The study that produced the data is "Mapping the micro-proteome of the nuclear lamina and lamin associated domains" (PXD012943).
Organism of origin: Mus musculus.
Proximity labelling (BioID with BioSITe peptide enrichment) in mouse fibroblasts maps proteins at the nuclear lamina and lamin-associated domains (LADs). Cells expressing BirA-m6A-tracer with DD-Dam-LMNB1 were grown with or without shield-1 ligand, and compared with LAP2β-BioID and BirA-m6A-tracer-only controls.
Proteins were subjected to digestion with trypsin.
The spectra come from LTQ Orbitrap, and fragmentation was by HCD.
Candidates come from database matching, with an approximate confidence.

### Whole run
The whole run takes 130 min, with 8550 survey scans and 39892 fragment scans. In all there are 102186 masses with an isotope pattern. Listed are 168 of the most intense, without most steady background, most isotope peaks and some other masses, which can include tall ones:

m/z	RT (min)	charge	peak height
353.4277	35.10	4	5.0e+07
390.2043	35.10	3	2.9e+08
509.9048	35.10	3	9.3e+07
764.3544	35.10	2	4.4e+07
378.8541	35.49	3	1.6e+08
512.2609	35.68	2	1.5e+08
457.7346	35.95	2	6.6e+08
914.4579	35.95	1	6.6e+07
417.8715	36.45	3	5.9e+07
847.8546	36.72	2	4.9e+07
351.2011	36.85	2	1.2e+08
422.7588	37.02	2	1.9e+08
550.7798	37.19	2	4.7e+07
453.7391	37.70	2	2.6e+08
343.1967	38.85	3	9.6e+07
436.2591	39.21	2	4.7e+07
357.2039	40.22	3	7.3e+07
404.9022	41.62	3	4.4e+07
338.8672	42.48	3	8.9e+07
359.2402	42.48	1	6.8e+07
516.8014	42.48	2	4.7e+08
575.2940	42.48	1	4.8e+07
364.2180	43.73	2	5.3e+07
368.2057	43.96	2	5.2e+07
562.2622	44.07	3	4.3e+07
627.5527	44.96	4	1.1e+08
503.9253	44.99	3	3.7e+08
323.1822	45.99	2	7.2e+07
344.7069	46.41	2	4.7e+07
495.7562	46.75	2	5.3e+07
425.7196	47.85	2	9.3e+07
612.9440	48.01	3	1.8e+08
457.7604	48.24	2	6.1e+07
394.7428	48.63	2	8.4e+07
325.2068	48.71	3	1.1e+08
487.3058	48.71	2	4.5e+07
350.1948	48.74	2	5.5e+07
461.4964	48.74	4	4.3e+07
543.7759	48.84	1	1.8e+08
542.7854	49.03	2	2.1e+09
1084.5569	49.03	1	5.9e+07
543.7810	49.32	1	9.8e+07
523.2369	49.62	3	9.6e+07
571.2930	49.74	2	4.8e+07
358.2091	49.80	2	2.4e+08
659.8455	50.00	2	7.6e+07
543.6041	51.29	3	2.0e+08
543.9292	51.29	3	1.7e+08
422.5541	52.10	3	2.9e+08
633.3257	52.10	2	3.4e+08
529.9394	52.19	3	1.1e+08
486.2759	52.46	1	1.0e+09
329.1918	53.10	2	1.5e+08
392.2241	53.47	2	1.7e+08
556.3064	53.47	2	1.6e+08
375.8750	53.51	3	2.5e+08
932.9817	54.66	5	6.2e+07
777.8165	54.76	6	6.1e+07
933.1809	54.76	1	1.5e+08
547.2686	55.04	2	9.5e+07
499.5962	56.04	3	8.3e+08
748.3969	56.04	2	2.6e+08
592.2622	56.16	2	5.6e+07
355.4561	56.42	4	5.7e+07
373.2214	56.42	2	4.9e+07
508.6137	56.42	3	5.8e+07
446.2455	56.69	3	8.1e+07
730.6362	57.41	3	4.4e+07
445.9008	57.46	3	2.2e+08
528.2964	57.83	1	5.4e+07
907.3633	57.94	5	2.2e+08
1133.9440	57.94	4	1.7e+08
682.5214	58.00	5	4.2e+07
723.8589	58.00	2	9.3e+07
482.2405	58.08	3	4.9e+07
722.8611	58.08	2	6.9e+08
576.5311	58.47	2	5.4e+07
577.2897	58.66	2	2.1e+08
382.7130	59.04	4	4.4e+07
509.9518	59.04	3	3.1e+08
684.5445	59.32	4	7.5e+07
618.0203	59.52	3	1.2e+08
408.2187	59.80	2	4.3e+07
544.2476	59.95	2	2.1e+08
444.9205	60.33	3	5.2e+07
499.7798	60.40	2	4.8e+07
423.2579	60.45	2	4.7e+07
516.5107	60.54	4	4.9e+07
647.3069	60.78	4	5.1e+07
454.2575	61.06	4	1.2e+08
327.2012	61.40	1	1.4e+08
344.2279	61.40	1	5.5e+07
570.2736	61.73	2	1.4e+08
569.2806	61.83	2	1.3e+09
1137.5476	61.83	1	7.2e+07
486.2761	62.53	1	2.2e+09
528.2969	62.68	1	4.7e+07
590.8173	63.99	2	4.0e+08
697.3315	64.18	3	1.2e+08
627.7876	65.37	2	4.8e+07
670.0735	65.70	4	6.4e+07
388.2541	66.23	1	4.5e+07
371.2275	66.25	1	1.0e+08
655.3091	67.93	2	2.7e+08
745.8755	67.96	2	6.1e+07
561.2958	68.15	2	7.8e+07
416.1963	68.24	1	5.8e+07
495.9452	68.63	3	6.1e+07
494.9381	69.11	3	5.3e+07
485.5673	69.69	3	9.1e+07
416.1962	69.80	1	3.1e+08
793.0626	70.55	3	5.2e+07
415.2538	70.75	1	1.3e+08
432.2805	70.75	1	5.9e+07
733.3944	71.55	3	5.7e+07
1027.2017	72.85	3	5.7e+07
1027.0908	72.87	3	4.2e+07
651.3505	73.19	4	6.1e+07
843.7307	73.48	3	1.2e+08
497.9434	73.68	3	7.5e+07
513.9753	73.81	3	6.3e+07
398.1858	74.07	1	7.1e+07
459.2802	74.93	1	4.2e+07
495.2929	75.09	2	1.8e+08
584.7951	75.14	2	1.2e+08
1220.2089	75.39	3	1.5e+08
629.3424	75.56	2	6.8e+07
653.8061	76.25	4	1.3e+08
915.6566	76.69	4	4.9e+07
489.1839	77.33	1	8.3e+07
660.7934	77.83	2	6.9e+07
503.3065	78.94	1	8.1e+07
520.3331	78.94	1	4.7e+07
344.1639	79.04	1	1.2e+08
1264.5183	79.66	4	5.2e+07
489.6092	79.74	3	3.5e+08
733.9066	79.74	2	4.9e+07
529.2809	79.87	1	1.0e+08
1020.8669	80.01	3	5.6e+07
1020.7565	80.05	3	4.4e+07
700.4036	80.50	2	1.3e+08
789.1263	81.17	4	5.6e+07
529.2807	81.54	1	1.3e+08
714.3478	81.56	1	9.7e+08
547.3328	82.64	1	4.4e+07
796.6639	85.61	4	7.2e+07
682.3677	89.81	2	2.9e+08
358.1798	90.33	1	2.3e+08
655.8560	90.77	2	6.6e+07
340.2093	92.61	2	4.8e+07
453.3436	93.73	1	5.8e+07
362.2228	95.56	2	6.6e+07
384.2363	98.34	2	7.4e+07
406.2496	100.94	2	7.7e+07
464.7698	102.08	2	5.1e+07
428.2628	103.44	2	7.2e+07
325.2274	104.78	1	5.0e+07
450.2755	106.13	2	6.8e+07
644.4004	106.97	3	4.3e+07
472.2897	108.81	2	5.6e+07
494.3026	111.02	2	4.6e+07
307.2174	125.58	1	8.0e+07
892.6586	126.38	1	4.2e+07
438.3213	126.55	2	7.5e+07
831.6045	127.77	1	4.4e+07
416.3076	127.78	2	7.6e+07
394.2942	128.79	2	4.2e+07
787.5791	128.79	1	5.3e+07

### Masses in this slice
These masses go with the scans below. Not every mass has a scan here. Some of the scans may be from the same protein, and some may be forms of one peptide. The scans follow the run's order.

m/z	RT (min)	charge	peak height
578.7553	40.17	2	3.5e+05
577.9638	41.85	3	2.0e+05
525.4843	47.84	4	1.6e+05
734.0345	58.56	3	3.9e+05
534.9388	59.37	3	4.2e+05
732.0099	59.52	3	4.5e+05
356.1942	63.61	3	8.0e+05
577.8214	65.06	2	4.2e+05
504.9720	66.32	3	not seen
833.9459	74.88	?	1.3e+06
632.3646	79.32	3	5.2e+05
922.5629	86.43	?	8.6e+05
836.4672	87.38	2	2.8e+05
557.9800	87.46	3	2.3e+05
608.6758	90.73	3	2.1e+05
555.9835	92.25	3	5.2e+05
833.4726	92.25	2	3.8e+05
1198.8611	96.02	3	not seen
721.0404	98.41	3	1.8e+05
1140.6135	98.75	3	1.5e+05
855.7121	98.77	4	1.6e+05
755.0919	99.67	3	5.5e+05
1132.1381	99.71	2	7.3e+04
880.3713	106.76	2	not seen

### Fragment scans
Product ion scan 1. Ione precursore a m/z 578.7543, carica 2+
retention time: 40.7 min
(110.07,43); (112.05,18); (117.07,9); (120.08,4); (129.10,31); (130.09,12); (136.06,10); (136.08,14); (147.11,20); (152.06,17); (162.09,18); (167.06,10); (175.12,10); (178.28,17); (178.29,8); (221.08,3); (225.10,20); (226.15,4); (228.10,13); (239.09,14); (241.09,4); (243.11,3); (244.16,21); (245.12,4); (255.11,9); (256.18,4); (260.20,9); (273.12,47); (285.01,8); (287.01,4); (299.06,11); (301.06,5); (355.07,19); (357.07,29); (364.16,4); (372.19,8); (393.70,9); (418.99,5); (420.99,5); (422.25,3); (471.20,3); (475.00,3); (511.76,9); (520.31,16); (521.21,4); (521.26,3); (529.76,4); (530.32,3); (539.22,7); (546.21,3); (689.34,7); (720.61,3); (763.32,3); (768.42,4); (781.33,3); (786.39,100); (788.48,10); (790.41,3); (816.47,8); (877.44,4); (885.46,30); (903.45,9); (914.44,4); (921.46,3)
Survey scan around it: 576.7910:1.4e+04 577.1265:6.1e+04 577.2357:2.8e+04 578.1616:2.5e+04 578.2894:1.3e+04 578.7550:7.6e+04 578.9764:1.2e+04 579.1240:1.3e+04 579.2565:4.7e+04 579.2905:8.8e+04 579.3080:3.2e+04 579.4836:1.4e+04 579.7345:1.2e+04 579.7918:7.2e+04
Ion assignments: none made
Possible peptides: no confident match

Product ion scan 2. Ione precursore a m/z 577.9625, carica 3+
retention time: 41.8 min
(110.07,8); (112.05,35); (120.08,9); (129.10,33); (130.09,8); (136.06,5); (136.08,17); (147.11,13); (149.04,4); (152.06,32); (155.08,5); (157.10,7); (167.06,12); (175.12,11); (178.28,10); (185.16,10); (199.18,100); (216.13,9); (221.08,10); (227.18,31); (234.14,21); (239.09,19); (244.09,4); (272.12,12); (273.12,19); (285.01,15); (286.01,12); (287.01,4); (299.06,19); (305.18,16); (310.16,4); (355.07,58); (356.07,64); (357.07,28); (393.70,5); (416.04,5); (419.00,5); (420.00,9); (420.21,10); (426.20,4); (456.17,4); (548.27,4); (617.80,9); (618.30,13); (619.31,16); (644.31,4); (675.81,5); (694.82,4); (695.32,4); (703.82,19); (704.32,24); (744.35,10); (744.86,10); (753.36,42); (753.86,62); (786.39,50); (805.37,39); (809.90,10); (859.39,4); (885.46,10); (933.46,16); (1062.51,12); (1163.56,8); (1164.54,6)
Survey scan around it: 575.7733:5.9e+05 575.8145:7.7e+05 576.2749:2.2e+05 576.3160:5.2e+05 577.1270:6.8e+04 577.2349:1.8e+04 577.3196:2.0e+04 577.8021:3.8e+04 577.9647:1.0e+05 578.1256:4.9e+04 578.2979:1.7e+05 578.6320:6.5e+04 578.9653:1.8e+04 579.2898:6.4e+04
Ion assignments: 129.10: y1-H2O | 130.09: y1-NH3 | 147.11: y1 | 199.18: a2 | 216.13: y2-H2O | 227.18: b2 | 234.14: y2 | 244.09: internal GDA | 272.12: internal VGD | 305.18: y3 | 310.16: y6^2 | 420.21: y4 | 548.27: y5 | 617.80: y12^2 | 618.30: y12^2 iso1 | 619.31: y6 | 694.82: y14-H2O^2 | 695.32: y14-NH3^2 | 703.82: y14^2 | 704.32: y14^2 iso1 | 744.35: y15-H2O^2 | 744.86: y15-H2O^2 iso1 | 753.36: y15^2 | 753.86: y15^2 iso1 | 805.37: y8 | 809.90: y16^2 | 933.46: y9 | 1062.51: y10 | 1163.56: y11
Possible peptides:
1. IIVGDATEKGEAQDASK (very strong)

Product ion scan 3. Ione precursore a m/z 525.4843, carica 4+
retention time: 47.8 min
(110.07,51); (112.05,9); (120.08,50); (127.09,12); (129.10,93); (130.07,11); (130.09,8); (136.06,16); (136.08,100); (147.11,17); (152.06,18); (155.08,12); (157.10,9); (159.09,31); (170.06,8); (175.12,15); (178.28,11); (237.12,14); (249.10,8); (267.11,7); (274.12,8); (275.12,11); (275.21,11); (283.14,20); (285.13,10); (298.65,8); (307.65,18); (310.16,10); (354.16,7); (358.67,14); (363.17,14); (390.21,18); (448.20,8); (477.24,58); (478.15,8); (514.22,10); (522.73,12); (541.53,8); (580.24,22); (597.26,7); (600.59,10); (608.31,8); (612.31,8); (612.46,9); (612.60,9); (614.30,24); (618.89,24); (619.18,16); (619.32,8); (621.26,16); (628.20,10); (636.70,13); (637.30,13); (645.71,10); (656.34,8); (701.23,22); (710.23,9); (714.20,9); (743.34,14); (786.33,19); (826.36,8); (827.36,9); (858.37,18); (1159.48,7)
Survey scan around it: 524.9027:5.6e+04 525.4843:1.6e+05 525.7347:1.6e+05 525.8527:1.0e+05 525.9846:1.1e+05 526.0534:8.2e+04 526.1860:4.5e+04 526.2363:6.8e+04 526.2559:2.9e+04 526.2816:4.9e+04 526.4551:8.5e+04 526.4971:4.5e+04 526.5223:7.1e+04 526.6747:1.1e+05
Ion assignments: 110.07: immonium H | 120.08: immonium F | 136.08: immonium Y | 159.09: immonium W | 175.12: y1 | 249.10: internal EH-H2O | 267.11: internal EH | 275.12: internal HH | 283.14: a2 | 285.13: internal FH | 298.65: y6-H2O^2 | 307.65: y6^2 | 363.17: y7-H2O^2 | 390.21: y4 | 448.20: b3 | 477.24: y5 | 514.22: y9-NH3^2 | 522.73: y9^2 | 580.24: y10^2 | 614.30: y6 | 743.34: y7 | 826.36: y14^2 | 827.36: b6 | 858.37: y8 | 1159.48: y10
Possible peptides:
1. YFHHNQLDWDEHSSAGR (very strong)

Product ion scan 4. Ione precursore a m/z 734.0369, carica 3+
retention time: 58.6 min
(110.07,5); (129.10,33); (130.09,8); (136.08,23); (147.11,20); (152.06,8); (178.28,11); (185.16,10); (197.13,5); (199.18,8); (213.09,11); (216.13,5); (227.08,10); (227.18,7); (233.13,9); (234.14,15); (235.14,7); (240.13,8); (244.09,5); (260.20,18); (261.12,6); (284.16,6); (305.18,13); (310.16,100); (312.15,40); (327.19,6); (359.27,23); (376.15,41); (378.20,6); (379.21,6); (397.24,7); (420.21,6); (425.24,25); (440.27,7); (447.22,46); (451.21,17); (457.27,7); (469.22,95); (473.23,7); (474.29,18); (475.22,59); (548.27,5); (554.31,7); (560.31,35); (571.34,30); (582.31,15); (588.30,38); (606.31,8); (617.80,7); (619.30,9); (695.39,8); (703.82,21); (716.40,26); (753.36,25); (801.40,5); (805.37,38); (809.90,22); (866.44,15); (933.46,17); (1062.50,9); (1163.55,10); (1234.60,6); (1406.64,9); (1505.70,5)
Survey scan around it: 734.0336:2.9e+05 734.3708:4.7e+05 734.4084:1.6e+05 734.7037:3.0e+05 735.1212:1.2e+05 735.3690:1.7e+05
Relative to scan 2, this peptide measures about 468.22 Da heavier. Shared peaks include scan 2's y8, y9, y10, y11, y12^2, y14^2, y15^2 and y16^2. Shifted by that mass: scan 2's b2 to 695.39 (b5 here).
Ion assignments: 129.10: y1-H2O | 130.09: y1-NH3 | 147.11: y1 | 199.18: internal II-CO | 216.13: y2-H2O | 227.18: internal II | 234.14: y2 | 244.09: internal QD | 305.18: y3 | 310.16: y6^2 | 420.21: y4 | 451.21: b3-H2O | 469.22: b3 | 548.27: y5 | 554.31: a4 | 582.31: b4 | 617.80: y12^2 | 619.30: y6 | 695.39: b5 | 703.82: y14^2 | 753.36: y15^2 | 805.37: y8 | 809.90: y16^2 | 866.44: y17^2 | 933.46: y9 | 1062.50: y10 | 1163.55: y11 | 1234.60: y12 | 1406.64: y14 | 1505.70: y15
Possible peptides:
1. GGK(+226.08)IIVGDATEKGEAQDASK (strong)

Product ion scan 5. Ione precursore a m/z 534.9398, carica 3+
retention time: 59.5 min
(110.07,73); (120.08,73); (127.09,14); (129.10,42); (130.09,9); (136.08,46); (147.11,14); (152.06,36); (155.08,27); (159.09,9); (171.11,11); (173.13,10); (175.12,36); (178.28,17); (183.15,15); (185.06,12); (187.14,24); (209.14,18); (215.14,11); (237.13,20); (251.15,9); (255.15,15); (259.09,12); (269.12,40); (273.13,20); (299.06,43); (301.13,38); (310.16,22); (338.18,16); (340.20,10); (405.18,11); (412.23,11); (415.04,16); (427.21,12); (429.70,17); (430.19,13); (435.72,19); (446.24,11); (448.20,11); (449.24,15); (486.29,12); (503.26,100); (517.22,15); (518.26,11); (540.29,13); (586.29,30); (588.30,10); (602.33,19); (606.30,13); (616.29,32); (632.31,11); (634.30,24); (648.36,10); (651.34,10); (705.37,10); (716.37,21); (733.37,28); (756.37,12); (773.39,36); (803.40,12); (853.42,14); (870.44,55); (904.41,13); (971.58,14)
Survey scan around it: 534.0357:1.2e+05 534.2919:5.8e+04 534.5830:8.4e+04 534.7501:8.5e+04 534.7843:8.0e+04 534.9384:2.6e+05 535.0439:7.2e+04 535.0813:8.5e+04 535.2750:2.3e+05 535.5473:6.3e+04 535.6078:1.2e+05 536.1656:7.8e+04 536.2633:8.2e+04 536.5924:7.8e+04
Ion assignments: 110.07: immonium H | 120.08: immonium F | 127.09: internal PG-CO | 136.08: immonium Y | 155.08: internal PG | 175.12: y1 | 255.15: y2-NH3 | 269.12: internal PGN | 273.13: a2 | 301.13: b2 | 427.21: y9-NH3^2 | 430.19: b3-H2O | 435.72: y9^2 | 446.24: y4 | 448.20: b3 | 503.26: y5 | 517.22: b4-H2O | 602.33: y6 | 606.30: a5 | 616.29: b5-H2O | 634.30: b5 | 705.37: a6 | 716.37: y7 | 733.37: b6 | 756.37: y8-NH3 | 773.39: y8 | 853.42: y9-NH3 | 870.44: y9
Possible peptides:
1. HYFSVVPGNVGSSPR (very strong)

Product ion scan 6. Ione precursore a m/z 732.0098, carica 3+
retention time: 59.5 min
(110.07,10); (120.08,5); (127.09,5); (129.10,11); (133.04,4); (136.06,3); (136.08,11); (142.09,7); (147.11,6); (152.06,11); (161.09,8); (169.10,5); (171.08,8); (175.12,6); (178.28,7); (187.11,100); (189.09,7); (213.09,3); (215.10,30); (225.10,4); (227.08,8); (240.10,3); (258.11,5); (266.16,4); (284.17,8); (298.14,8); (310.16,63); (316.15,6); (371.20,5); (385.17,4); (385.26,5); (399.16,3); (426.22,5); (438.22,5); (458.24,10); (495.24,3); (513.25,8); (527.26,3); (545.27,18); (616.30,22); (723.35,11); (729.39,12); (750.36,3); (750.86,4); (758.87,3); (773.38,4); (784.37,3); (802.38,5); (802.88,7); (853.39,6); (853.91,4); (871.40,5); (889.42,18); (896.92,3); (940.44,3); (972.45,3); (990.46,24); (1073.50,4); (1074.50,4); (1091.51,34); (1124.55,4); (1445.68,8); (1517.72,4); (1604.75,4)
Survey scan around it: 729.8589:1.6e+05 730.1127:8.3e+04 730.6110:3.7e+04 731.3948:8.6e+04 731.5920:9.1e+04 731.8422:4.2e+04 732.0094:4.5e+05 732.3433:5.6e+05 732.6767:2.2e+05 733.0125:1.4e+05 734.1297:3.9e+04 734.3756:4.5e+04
Ion assignments: 110.07: immonium H | 129.10: y1-H2O | 133.04: immonium C(cam) | 147.11: y1 | 161.09: internal TS-CO | 171.08: internal TS-H2O | 187.11: a2 | 189.09: internal TS | 215.10: b2 | 225.10: internal SH | 266.16: y2-H2O | 284.17: y2 | 298.14: b3-H2O | 316.15: b3 | 371.20: y3 | 385.17: b4-H2O | 399.16: internal SSSH | 426.22: internal AK(+226.08) | 458.24: y4 | 495.24: internal SAK(+226.08)-H2O | 513.25: internal SAK(+226.08) | 527.26: y5-H2O | 545.27: y5 | 616.30: y6 | 723.35: y11^2 | 729.39: y7 | 758.87: y12^2 | 802.38: y13^2 | 802.88: y13^2 iso1 | 871.40: y8-H2O | 889.42: y8 | 972.45: y9-H2O | 990.46: y9 | 1073.50: y10-H2O | 1074.50: y10-H2O iso1 | 1091.51: y10 | 1445.68: y11
Possible peptides:
1. DVTSSTSAK(+226.08)TTC(+57.02)LASSSHK (strong)

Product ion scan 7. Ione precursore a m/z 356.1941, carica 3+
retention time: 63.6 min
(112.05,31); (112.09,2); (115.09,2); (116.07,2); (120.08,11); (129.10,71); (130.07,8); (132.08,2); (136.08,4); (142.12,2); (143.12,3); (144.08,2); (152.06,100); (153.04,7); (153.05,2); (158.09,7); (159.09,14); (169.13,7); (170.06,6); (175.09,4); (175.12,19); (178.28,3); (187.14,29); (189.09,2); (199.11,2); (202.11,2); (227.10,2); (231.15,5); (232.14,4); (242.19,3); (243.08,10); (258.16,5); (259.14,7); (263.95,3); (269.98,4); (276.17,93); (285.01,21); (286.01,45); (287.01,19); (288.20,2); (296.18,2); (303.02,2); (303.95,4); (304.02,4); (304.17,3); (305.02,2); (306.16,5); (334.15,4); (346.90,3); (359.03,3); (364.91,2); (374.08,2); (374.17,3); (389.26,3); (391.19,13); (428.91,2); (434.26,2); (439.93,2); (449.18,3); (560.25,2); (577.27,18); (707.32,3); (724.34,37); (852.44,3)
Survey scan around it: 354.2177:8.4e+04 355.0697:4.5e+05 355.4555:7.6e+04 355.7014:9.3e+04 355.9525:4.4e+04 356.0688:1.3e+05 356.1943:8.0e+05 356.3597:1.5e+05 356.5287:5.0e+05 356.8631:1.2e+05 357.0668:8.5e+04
Ion assignments: 112.09: immonium R-NH3 | 120.08: immonium F | 158.09: y1-NH3 | 159.09: immonium W | 175.12: y1 | 187.14: a2 | 258.16: y2-H2O | 259.14: y2-NH3 | 276.17: y2 | 374.17: y3-NH3 | 389.26: internal LKF | 391.19: y3 | 449.18: internal FWD | 560.25: y4-NH3 | 577.27: y4 | 707.32: y5-NH3 | 724.34: y5 | 852.44: y6
Possible peptides:
1. TLKFWDTR (very strong)

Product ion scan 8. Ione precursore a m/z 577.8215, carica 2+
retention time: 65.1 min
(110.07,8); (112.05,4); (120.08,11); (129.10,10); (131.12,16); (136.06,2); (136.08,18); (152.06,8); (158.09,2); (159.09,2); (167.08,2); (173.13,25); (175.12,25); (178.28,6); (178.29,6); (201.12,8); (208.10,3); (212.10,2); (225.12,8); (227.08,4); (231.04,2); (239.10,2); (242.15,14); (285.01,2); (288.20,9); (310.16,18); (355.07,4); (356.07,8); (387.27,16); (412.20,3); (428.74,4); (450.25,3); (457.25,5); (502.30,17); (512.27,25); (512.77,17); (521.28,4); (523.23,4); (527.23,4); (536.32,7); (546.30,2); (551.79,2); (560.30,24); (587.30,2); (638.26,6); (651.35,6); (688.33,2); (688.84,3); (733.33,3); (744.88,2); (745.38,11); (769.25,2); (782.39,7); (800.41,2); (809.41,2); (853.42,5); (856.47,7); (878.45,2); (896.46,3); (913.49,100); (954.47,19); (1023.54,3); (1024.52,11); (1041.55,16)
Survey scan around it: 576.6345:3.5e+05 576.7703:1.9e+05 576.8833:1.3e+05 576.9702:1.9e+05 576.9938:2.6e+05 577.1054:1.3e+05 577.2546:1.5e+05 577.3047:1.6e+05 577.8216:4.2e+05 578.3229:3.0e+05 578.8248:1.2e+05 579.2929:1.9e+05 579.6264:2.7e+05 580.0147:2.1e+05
Ion assignments: 158.09: y1-NH3 | 175.12: y1 | 225.12: b2-NH3 | 242.15: b2 | 288.20: y2 | 387.27: y3 | 412.20: internal GK(+226.08) | 428.74: y5^2 | 457.25: y6^2 | 502.30: y4 | 512.27: y7-H2O^2 | 512.77: y7-NH3^2 | 521.28: y7^2 | 527.23: internal GK(+226.08)D | 856.47: y5 | 896.46: y6-NH3 | 913.49: y6 | 1023.54: y7-H2O | 1024.52: y7-NH3 | 1041.55: y7
Possible peptides:
1. IQGK(+226.08)DVLR (strong)

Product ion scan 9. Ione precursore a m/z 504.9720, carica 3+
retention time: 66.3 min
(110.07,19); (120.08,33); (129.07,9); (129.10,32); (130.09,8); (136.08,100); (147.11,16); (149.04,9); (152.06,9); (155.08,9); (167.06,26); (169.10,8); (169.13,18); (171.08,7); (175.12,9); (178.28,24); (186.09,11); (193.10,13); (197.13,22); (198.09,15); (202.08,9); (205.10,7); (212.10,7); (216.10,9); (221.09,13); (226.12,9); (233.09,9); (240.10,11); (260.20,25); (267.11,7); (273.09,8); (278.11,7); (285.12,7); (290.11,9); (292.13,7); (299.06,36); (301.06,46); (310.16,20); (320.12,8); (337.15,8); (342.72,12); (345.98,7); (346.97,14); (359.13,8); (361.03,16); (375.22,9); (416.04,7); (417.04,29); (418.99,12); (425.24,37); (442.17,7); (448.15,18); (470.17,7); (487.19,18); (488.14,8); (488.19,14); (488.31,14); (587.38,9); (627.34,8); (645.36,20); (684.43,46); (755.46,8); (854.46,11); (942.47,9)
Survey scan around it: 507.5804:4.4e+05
Ion assignments: 129.10: y1-H2O | 130.09: y1-NH3 | 147.11: y1 | 260.20: y2 | 342.72: y6^2 | 375.22: y3 | 488.31: y4 | 587.38: y5 | 627.34: b6-H2O | 645.36: b6 | 684.43: y6 | 755.46: y7
Possible peptides:
1. TKQSTVLAPVIDLK (very strong)

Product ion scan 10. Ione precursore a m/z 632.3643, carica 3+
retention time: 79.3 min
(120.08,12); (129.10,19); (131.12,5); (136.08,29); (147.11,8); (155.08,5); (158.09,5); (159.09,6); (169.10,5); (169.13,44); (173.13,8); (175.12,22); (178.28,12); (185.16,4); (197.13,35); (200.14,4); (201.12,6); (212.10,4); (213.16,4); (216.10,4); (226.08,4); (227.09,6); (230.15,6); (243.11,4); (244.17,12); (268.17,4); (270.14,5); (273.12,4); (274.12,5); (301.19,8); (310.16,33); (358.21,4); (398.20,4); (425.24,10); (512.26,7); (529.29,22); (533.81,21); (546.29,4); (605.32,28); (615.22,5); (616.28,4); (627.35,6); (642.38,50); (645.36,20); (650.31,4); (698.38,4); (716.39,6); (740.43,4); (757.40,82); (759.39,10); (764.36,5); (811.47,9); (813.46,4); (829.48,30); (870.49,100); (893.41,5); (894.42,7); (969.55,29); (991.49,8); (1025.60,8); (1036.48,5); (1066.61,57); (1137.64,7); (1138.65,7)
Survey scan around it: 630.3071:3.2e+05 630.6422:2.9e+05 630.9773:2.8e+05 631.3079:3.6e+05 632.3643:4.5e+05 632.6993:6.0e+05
Against scan 9, this peptide measures about 382.18 Da heavier. Shared peaks include scan 9's b6. Shifted by that mass: that scan's y1 to 529.29 (y2 here), y2 to 642.38 (y3 here), y3 to 757.40 (y4 here), y4 to 870.49 (y5 here), y5 to 969.55 (y6 here).
Ion assignments: 158.09: y1-NH3 | 169.10: internal AP | 169.13: internal PV-CO | 173.13: internal TV-CO | 175.12: y1 | 185.16: internal VL-CO | 197.13: internal PV | 201.12: internal TV | 213.16: internal VL | 216.10: internal QS | 230.15: b2 | 268.17: internal APV | 358.21: b3 | 425.24: internal PVID | 512.26: y2-NH3 | 529.29: y2 | 533.81: y7^2 | 546.29: b5 | 627.35: b6-H2O | 642.38: y3 | 645.36: b6 | 740.43: b7-H2O | 757.40: y4 | 811.47: b8-H2O | 829.48: b8 | 870.49: y5 | 969.55: y6 | 1025.60: b10 | 1066.61: y7 | 1137.64: y8 | 1138.65: y8 iso1
Possible peptides:
1. TKQSTVLAPVIDLK(+226.08)R (strong)

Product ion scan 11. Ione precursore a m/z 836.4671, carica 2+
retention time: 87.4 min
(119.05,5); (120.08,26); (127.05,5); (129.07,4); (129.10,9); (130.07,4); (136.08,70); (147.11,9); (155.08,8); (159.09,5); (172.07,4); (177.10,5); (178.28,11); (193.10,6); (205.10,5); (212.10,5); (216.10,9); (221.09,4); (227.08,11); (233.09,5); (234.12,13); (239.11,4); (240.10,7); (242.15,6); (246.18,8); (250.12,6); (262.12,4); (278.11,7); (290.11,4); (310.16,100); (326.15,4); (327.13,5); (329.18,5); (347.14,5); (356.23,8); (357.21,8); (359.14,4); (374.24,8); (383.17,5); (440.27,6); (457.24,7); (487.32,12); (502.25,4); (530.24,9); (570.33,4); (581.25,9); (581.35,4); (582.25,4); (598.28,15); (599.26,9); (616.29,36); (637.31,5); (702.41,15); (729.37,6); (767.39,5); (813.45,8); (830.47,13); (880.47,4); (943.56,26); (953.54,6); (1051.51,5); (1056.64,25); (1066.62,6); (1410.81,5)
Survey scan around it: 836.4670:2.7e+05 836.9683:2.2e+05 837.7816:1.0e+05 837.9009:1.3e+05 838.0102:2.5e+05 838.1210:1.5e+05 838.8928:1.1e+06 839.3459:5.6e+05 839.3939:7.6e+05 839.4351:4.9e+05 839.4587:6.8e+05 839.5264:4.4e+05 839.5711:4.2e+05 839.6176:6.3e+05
Ion assignments: 120.08: immonium F | 129.10: y1-H2O | 147.11: y1 | 234.12: a2 | 246.18: y2 | 262.12: b2 | 329.18: internal LQS | 356.23: y3-H2O | 357.21: y3-NH3 | 374.24: y3 | 457.24: internal LQSQ | 487.32: y4 | 581.35: internal K(+226.08)LL | 598.28: b3-H2O | 599.26: b3-NH3 | 616.29: b3 | 702.41: y6 | 729.37: b4 | 813.45: y7-NH3 | 830.47: y7 | 943.56: y8 | 1056.64: y9 | 1410.81: y10
Possible peptides:
1. NFK(+226.08)LLQSQLQVK (strong)

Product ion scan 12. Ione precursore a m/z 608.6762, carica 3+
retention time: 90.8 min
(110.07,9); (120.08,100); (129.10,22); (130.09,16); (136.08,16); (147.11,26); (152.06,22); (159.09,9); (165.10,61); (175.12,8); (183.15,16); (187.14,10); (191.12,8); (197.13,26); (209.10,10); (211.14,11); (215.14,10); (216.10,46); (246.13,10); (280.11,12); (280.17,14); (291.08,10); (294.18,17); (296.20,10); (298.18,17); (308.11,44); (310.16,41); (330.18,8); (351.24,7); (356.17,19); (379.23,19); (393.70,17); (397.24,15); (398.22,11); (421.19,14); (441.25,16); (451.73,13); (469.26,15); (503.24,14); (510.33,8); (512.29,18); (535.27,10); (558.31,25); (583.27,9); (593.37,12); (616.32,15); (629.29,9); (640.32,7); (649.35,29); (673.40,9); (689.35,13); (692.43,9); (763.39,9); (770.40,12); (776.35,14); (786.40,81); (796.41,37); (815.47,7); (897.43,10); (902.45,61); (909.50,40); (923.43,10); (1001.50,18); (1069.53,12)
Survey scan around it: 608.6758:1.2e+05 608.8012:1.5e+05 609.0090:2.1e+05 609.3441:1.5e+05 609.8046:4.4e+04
Ion assignments: 129.10: y1-H2O | 130.09: y1-NH3 | 147.11: y1 | 187.14: a2 | 197.13: b2-H2O | 215.14: b2 | 280.17: internal TVP-H2O | 296.20: b3-H2O | 298.18: internal TVP | 393.70: y5^2 | 397.24: internal VPLS | 510.33: internal PLSVI | 558.31: y3 | 583.27: internal PMK(+226.08) | 593.37: b6-H2O | 689.35: y4 | 692.43: b7-H2O | 786.40: y5 | 897.43: y6-NH3
Possible peptides:
1. ITVPLSVISQPMK(+226.08)GK (weak)

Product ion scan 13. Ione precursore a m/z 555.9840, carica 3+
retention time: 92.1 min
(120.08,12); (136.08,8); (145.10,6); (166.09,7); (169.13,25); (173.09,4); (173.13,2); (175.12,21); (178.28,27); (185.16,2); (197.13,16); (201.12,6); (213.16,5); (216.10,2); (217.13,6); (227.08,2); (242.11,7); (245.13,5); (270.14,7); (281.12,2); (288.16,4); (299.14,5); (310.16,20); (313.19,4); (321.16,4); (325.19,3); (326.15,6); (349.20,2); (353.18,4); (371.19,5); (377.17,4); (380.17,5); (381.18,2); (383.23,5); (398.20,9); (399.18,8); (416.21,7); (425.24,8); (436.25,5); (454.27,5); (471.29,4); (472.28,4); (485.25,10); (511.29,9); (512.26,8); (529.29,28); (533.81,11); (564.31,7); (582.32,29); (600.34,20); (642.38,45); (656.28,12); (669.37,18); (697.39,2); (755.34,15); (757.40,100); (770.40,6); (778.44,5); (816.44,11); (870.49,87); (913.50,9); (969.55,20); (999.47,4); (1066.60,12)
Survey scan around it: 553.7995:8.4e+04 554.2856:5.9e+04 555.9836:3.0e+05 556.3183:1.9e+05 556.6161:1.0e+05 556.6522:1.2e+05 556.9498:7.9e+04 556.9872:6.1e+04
Against scan 10, the neutral mass is about 229.14 Da lighter. Shared peaks include scan 10's y1, y3, y4, y5, y6, y7 and y7^2. Moved by the same mass: scan 10's b6 to 416.21 (b4 here), b8 to 600.34 (b6 here).
Ion assignments: 169.13: internal PV-CO | 173.13: internal TV-CO | 175.12: y1 | 185.16: internal VL-CO | 197.13: internal PV | 201.12: internal TV | 213.16: internal VL | 216.10: b2 | 270.14: internal STV-H2O | 288.16: internal STV | 299.14: b3-H2O | 398.20: b4-H2O | 399.18: b4-NH3 | 416.21: b4 | 425.24: internal PVID | 511.29: b5-H2O | 533.81: y7^2 | 582.32: b6-H2O | 600.34: b6 | 642.38: y3 | 697.39: b7 | 757.40: y4 | 778.44: b8-H2O | 870.49: y5 | 969.55: y6 | 1066.60: y7
Possible peptides:
1. QSTVLAPVIDLK(+226.08)R (strong)

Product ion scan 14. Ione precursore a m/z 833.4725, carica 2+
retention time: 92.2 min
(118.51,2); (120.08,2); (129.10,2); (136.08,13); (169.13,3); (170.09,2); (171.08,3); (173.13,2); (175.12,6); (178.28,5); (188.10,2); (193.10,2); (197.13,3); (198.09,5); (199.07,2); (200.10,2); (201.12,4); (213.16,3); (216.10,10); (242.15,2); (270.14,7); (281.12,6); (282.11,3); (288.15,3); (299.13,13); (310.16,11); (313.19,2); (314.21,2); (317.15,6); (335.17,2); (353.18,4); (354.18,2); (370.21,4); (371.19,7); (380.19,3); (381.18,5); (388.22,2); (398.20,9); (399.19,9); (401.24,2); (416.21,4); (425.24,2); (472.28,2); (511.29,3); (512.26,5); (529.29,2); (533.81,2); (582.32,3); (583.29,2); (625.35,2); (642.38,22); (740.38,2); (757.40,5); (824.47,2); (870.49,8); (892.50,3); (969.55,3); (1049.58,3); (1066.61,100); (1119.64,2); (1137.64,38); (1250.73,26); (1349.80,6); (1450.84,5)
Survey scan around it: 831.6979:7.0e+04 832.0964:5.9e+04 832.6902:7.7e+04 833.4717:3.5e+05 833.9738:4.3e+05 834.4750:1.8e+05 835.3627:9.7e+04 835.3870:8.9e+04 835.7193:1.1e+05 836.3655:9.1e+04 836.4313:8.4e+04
The same neutral mass as scan 13, at another charge and at about the same time. The peaks in common include scan 13's b4, y1, y3, y4, y5, y6, y7 and y7^2.
Ion assignments: 169.13: internal PV-CO | 173.13: internal TV-CO | 175.12: y1 | 188.10: a2 | 197.13: internal PV | 198.09: b2-H2O | 199.07: b2-NH3 | 201.12: internal TV | 213.16: internal VL | 216.10: b2 | 270.14: internal STV-H2O | 288.15: internal STV | 299.13: b3-H2O | 314.21: internal TVL | 317.15: b3 | 388.22: a4 | 398.20: b4-H2O | 399.19: b4-NH3 | 401.24: internal STVL | 416.21: b4 | 425.24: internal PVID | 511.29: b5-H2O | 529.29: b5 | 533.81: y7^2 | 582.32: b6-H2O | 583.29: internal DLK(+226.08) | 625.35: y3-NH3 | 642.38: y3 | 740.38: y4-NH3 | 757.40: y4 | 824.47: precursor-H2O^2 | 870.49: y5 | 892.50: internal PVIDLK(+226.08) | 969.55: y6 | 1049.58: y7-NH3 | 1066.61: y7 | 1119.64: b11-H2O | 1137.64: b11 | 1250.73: y9 | 1349.80: y10 | 1450.84: y11
Possible peptides:
1. QSTVLAPVIDLK(+226.08)R (strong)

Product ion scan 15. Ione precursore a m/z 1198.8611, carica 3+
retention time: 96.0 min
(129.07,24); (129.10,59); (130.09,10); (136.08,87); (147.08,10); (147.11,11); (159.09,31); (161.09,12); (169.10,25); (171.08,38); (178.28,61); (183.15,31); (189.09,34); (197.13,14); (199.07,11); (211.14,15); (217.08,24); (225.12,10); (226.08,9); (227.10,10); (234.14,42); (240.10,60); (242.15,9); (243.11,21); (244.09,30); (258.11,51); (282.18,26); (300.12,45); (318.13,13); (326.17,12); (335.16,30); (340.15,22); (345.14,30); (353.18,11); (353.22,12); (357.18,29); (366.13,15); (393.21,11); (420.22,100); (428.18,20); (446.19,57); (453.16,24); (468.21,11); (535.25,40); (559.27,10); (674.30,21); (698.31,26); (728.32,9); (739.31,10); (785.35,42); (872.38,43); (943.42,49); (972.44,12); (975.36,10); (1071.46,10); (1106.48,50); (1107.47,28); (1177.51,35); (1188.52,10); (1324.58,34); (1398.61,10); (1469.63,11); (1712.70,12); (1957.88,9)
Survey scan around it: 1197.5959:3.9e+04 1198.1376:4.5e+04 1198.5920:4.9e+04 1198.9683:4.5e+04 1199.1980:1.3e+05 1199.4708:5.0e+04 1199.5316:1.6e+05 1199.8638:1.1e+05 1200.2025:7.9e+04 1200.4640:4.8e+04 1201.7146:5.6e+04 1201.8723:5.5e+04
Ion assignments: 129.10: y1-H2O | 130.09: y1-NH3 | 136.08: immonium Y | 147.11: y1 | 159.09: immonium W | 161.09: a2 | 171.08: b2-H2O | 183.15: internal PI-CO | 189.09: b2 | 199.07: internal SE-H2O | 211.14: internal PI | 217.08: internal SE | 234.14: y2 | 240.10: internal EQ-H2O | 242.15: internal QL | 244.09: internal DQ | 258.11: internal EQ | 282.18: internal PIA | 300.12: b3-H2O | 318.13: b3 | 345.14: internal SEQ | 353.22: internal PIAA | 357.18: internal QLD | 366.13: internal SYD | 420.22: y3 | 428.18: b4-H2O | 446.19: b4 | 453.16: internal SSYD | 535.25: y4 | 559.27: b5 | 674.30: b6 | 698.31: y5 | 785.35: y6 | 872.38: y7 | 943.42: y8 | 1106.48: y9 | 1177.51: y10 | 1324.58: y11
Possible peptides:
1. TSEQLDQPIAAC(+57.02)C(+57.02)FNHNGNIFAYASSYDWSK (very strong)

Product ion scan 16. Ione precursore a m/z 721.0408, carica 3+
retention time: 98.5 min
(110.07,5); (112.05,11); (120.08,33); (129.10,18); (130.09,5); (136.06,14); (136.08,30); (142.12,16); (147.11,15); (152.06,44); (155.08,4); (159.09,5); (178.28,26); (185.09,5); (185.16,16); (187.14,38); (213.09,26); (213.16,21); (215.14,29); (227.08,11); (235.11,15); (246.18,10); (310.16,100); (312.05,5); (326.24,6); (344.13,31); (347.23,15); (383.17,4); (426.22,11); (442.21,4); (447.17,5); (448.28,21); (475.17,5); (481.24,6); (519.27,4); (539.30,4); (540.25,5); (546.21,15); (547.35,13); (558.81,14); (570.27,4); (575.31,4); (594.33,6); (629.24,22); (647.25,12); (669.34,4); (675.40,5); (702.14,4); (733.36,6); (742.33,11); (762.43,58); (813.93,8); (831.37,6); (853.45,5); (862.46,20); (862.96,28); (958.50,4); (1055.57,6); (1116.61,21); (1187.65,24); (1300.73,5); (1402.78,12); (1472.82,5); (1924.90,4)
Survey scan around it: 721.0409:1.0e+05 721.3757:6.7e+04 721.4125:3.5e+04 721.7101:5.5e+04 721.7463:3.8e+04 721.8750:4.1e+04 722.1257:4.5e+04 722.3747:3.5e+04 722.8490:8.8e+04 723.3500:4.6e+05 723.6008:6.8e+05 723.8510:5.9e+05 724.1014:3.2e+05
Ion assignments: 129.10: y1-H2O | 130.09: y1-NH3 | 147.11: y1 | 187.14: a2 | 215.14: b2 | 246.18: y2 | 344.13: internal PDM | 347.23: y3 | 448.28: y4 | 475.17: internal PDMM | 539.30: internal LAK(+226.08) | 540.25: b5-H2O | 546.21: internal PDMMA | 547.35: y5 | 558.81: y8^2 | 570.27: internal K(+226.08)SQ | 594.33: y9^2 | 647.25: internal PDMMAT | 669.34: internal K(+226.08)SQV | 675.40: y6 | 742.33: b7-H2O | 762.43: y7 | 1116.61: y8 | 1187.65: y9 | 1300.73: y10 | 1472.82: y12
Possible peptides:
1. ITPDMMATLAK(+226.08)SQVTTVK (strong)

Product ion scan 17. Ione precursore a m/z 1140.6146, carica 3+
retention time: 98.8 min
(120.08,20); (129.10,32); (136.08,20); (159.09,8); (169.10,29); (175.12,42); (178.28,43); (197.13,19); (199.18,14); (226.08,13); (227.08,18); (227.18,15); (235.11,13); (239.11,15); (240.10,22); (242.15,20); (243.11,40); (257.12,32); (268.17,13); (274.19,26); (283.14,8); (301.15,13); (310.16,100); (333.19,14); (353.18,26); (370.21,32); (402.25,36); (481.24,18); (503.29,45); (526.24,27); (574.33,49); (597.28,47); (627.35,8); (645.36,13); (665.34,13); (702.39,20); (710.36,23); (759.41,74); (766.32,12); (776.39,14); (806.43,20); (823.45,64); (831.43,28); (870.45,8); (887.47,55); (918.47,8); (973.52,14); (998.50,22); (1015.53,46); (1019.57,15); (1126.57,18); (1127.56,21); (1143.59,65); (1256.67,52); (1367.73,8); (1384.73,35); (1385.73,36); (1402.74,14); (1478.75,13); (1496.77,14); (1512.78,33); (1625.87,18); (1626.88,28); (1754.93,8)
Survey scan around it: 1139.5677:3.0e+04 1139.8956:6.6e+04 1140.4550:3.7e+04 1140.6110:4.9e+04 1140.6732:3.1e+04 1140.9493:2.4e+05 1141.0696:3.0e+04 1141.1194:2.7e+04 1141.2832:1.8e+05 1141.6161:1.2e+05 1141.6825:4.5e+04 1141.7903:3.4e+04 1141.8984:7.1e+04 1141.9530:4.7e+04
Ion assignments: 120.08: immonium F | 175.12: y1 | 197.13: internal PV | 199.18: a2 | 227.18: b2 | 235.11: internal SF | 242.15: internal QL | 243.11: internal AGN | 257.12: internal QQ | 274.19: y2 | 283.14: internal TAQ-H2O | 301.15: internal TAQ | 370.21: internal QQL | 402.25: y3 | 503.29: y4 | 526.24: internal GNK(+226.08) | 574.33: y5 | 597.28: internal AGNK(+226.08) | 645.36: internal PVSFLT | 665.34: internal NK(+226.08)PV | 702.39: y6 | 759.41: y7 | 806.43: b6-NH3 | 823.45: b6 | 870.45: y8-NH3 | 887.47: y8 | 998.50: y9-NH3 | 1015.53: y9 | 1019.57: b8 | 1126.57: y10-NH3 | 1127.56: y10-NH3 iso1 | 1143.59: y10 | 1256.67: y11 | 1384.73: y12 | 1385.73: y12 iso1 | 1512.78: y13 | 1625.87: y14 | 1626.88: y14 iso1
Possible peptides:
1. LIAGNK(+226.08)PVSFLTAQQLQQLQQQGQATQVR (strong)

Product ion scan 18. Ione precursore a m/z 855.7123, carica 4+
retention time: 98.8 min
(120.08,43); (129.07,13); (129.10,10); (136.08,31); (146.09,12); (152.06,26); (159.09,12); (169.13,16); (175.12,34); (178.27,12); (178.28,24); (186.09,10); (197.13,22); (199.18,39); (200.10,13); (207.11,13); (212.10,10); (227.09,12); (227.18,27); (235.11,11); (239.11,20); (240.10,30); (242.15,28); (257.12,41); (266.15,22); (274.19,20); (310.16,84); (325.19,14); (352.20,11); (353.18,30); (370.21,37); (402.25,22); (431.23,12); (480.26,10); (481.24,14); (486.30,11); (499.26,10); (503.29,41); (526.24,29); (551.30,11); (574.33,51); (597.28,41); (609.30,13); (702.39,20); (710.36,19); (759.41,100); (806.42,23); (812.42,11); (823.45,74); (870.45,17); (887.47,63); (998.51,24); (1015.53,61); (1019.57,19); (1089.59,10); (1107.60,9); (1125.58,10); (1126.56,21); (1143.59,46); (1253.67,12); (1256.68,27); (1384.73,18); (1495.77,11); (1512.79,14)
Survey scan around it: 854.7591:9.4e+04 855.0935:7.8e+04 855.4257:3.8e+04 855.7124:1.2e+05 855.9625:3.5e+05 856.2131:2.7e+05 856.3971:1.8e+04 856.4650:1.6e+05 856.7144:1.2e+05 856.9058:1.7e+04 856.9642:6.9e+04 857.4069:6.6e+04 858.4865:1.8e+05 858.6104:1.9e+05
Same neutral mass as scan 17, at another charge and at about the same time. Recurring here: scan 17's y6, y7, y8, y9, y10, y11, y12 and y13.
Ion assignments: 120.08: immonium F | 129.07: internal AG | 169.13: internal PV-CO | 175.12: y1 | 186.09: internal QG | 197.13: internal PV | 199.18: a2 | 200.10: internal AQ | 207.11: internal SF-CO | 227.18: b2 | 235.11: internal SF | 242.15: internal QL | 257.12: internal QQ | 274.19: y2 | 370.21: internal QQL | 402.25: y3 | 431.23: internal PVSF | 499.26: y9-H2O^2 | 503.29: y4 | 526.24: internal GNK(+226.08) | 551.30: internal K(+226.08)PV | 574.33: y5 | 597.28: internal AGNK(+226.08) | 702.39: y6 | 759.41: y7 | 806.42: b6-NH3 | 823.45: b6 | 887.47: y8 | 998.51: y9-NH3 | 1015.53: y9 | 1019.57: b8 | 1125.58: y10-H2O | 1126.56: y10-NH3 | 1143.59: y10 | 1253.67: b10 | 1256.68: y11 | 1384.73: y12 | 1495.77: y13-NH3 | 1512.79: y13
Possible peptides:
1. LIAGNK(+226.08)PVSFLTAQQLQQLQQQGQATQVR (strong)

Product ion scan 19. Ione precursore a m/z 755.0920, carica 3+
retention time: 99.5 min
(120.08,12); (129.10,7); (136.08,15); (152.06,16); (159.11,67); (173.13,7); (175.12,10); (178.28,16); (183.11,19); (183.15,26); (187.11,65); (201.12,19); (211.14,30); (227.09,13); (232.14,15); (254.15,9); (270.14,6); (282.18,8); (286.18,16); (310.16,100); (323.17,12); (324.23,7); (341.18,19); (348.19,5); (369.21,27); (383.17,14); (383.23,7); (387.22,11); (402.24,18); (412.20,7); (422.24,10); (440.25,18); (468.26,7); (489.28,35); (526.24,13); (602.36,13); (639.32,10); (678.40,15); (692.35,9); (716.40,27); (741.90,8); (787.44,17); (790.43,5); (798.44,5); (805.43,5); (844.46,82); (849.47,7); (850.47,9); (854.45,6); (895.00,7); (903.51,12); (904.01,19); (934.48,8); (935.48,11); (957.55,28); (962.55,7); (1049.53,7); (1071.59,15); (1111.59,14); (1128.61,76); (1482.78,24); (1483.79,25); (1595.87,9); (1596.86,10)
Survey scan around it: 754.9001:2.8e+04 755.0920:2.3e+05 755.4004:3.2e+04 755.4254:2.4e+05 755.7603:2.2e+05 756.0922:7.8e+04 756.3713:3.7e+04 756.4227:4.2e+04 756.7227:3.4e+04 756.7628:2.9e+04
Ion assignments: 159.11: a2 | 173.13: internal VT-CO | 175.12: y1 | 183.11: internal VT-H2O | 183.15: internal PI-CO | 187.11: b2 | 201.12: internal VT | 211.14: internal PI | 232.14: y2 | 270.14: internal TAP | 282.18: internal API | 286.18: b3 | 324.23: internal PII | 369.21: b4-H2O | 383.23: internal TAPI | 387.22: b4 | 402.24: y4 | 412.20: internal K(+226.08)G | 440.25: b5-H2O | 468.26: internal IK(+226.08) | 489.28: y5 | 526.24: internal K(+226.08)GN | 602.36: y6 | 639.32: internal IK(+226.08)GN | 678.40: internal PIIK(+226.08) | 716.40: y7 | 741.90: y13^2 | 787.44: y8 | 798.44: y14^2 | 844.46: y9 | 849.47: internal PIIK(+226.08)GN | 895.00: y16-NH3^2 | 903.51: y16^2 | 904.01: y16^2 iso1 | 957.55: y10 | 1071.59: y11 | 1111.59: y12-NH3 | 1128.61: y12 | 1482.78: y13 | 1483.79: y13 iso1 | 1595.87: y14 | 1596.86: y14 iso1
Possible peptides:
1. SVVTAPIIK(+226.08)GNLGANLSGLGR (strong)

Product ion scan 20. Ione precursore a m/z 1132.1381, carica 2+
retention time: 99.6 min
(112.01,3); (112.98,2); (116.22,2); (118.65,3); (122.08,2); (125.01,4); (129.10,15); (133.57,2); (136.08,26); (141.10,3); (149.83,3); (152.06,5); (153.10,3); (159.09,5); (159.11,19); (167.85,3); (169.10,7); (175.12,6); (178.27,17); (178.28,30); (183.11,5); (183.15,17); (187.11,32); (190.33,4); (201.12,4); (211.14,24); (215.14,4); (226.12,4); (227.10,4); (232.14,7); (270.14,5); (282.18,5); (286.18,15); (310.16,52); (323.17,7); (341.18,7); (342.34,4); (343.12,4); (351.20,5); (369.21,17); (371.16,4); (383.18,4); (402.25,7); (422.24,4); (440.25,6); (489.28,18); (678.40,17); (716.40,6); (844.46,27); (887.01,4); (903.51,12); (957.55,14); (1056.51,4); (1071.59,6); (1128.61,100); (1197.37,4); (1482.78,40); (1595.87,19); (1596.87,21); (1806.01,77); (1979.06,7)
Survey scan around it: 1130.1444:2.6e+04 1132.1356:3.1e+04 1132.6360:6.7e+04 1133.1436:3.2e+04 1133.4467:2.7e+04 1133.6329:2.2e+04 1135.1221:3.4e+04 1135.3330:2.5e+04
The same neutral mass as scan 19, in a different charge state and at about the same time. The peaks in common include that scan's y7, y9, y10, y11, y12, y13, y14 and y16^2.
Ion assignments: 159.11: a2 | 169.10: b2-H2O | 175.12: y1 | 183.11: internal VT-H2O | 183.15: internal PI-CO | 187.11: b2 | 201.12: internal VT | 211.14: internal PI | 232.14: y2 | 270.14: internal TAP | 282.18: internal API | 286.18: b3 | 369.21: b4-H2O | 402.25: y4 | 440.25: b5-H2O | 489.28: y5 | 678.40: internal PIIK(+226.08) | 716.40: y7 | 844.46: y9 | 903.51: y16^2 | 957.55: y10 | 1071.59: y11 | 1128.61: y12 | 1482.78: y13 | 1595.87: y14 | 1596.87: y14 iso1 | 1806.01: y16
Possible peptides:
1. SVVTAPIIK(+226.08)GNLGANLSGLGR (strong)

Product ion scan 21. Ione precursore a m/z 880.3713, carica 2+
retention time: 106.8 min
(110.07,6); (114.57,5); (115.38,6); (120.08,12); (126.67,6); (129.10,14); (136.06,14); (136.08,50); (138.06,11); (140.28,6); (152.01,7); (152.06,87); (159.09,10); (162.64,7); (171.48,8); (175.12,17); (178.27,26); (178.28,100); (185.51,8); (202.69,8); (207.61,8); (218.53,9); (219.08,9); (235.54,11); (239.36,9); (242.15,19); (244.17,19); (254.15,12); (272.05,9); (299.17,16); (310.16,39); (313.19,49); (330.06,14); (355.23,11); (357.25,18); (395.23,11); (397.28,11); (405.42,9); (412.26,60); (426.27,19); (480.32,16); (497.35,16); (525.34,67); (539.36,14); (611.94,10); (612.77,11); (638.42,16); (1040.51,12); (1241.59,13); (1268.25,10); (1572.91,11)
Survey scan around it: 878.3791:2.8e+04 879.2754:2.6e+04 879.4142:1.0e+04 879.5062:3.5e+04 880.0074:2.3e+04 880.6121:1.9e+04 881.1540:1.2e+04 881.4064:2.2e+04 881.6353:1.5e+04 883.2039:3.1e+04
Ion assignments: none made
Possible peptides: unassigned

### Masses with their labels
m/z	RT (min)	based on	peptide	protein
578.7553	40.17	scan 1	unlabelled	-
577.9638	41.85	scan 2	IIVGDATEKGEAQDASK	Rbm17
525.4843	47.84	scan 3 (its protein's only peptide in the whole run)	YFHHNQLDWDEHSSAGR	Clk4 (rests on one peptide)
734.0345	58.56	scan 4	GGK(+226.08)IIVGDATEKGEAQDASK	Rbm17
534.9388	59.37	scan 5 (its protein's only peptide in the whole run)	HYFSVVPGNVGSSPR	Ints7 (rests on one peptide)
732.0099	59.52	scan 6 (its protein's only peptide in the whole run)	DVTSSTSAK(+226.08)TTC(+57.02)LASSSHK	UPF0688 protein C1orf174 homolog (Q80WR5) (rests on one peptide)
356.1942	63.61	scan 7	TLKFWDTR	Rae1
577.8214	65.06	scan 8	IQGK(+226.08)DVLR	Nfrkb
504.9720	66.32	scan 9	TKQSTVLAPVIDLK	Rbm17
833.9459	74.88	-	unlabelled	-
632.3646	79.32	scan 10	TKQSTVLAPVIDLK(+226.08)R	Rbm17
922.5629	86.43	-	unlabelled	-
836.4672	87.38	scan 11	NFK(+226.08)LLQSQLQVK	Rbm17
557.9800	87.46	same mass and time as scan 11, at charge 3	NFK(+226.08)LLQSQLQVK	Rbm17
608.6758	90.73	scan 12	ITVPLSVISQPMK(+226.08)GK (only a guess)	Nfrkb, if the peptide is right
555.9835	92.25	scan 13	QSTVLAPVIDLK(+226.08)R	Rbm17
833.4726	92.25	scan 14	QSTVLAPVIDLK(+226.08)R	Rbm17
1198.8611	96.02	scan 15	TSEQLDQPIAAC(+57.02)C(+57.02)FNHNGNIFAYASSYDWSK	Rae1
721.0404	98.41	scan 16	ITPDMMATLAK(+226.08)SQVTTVK	Nfrkb
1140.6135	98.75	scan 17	LIAGNK(+226.08)PVSFLTAQQLQQLQQQGQATQVR	Nfrkb
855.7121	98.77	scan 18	LIAGNK(+226.08)PVSFLTAQQLQQLQQQGQATQVR	Nfrkb
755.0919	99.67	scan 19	SVVTAPIIK(+226.08)GNLGANLSGLGR	Nfrkb
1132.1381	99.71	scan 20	SVVTAPIIK(+226.08)GNLGANLSGLGR	Nfrkb
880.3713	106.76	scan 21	unlabelled	-

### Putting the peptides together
- Scans 2, 4, 9, 10, 11, 13 and 14: 6 peptides of Splicing factor 45 (Rbm17, Q8JZX4). These scans cover residues 22-33, 45-59 and 274-293 of its 405 residues.
- Scans 7 and 15: 2 peptides of mRNA export factor (Rae1, Q8C570). These scans cover residues 152-159 and 310-340 of its 368 residues.
- Scans 8, 16, 17, 18, 19 and 20: 4 peptides of Nuclear factor related to kappa-B-binding protein (Nfrkb, Q6PIJ4). These scans cover residues 944-951, 969-986, 1196-1216 and 1229-1257 of its 1296 residues. Scan 12 may belong here too.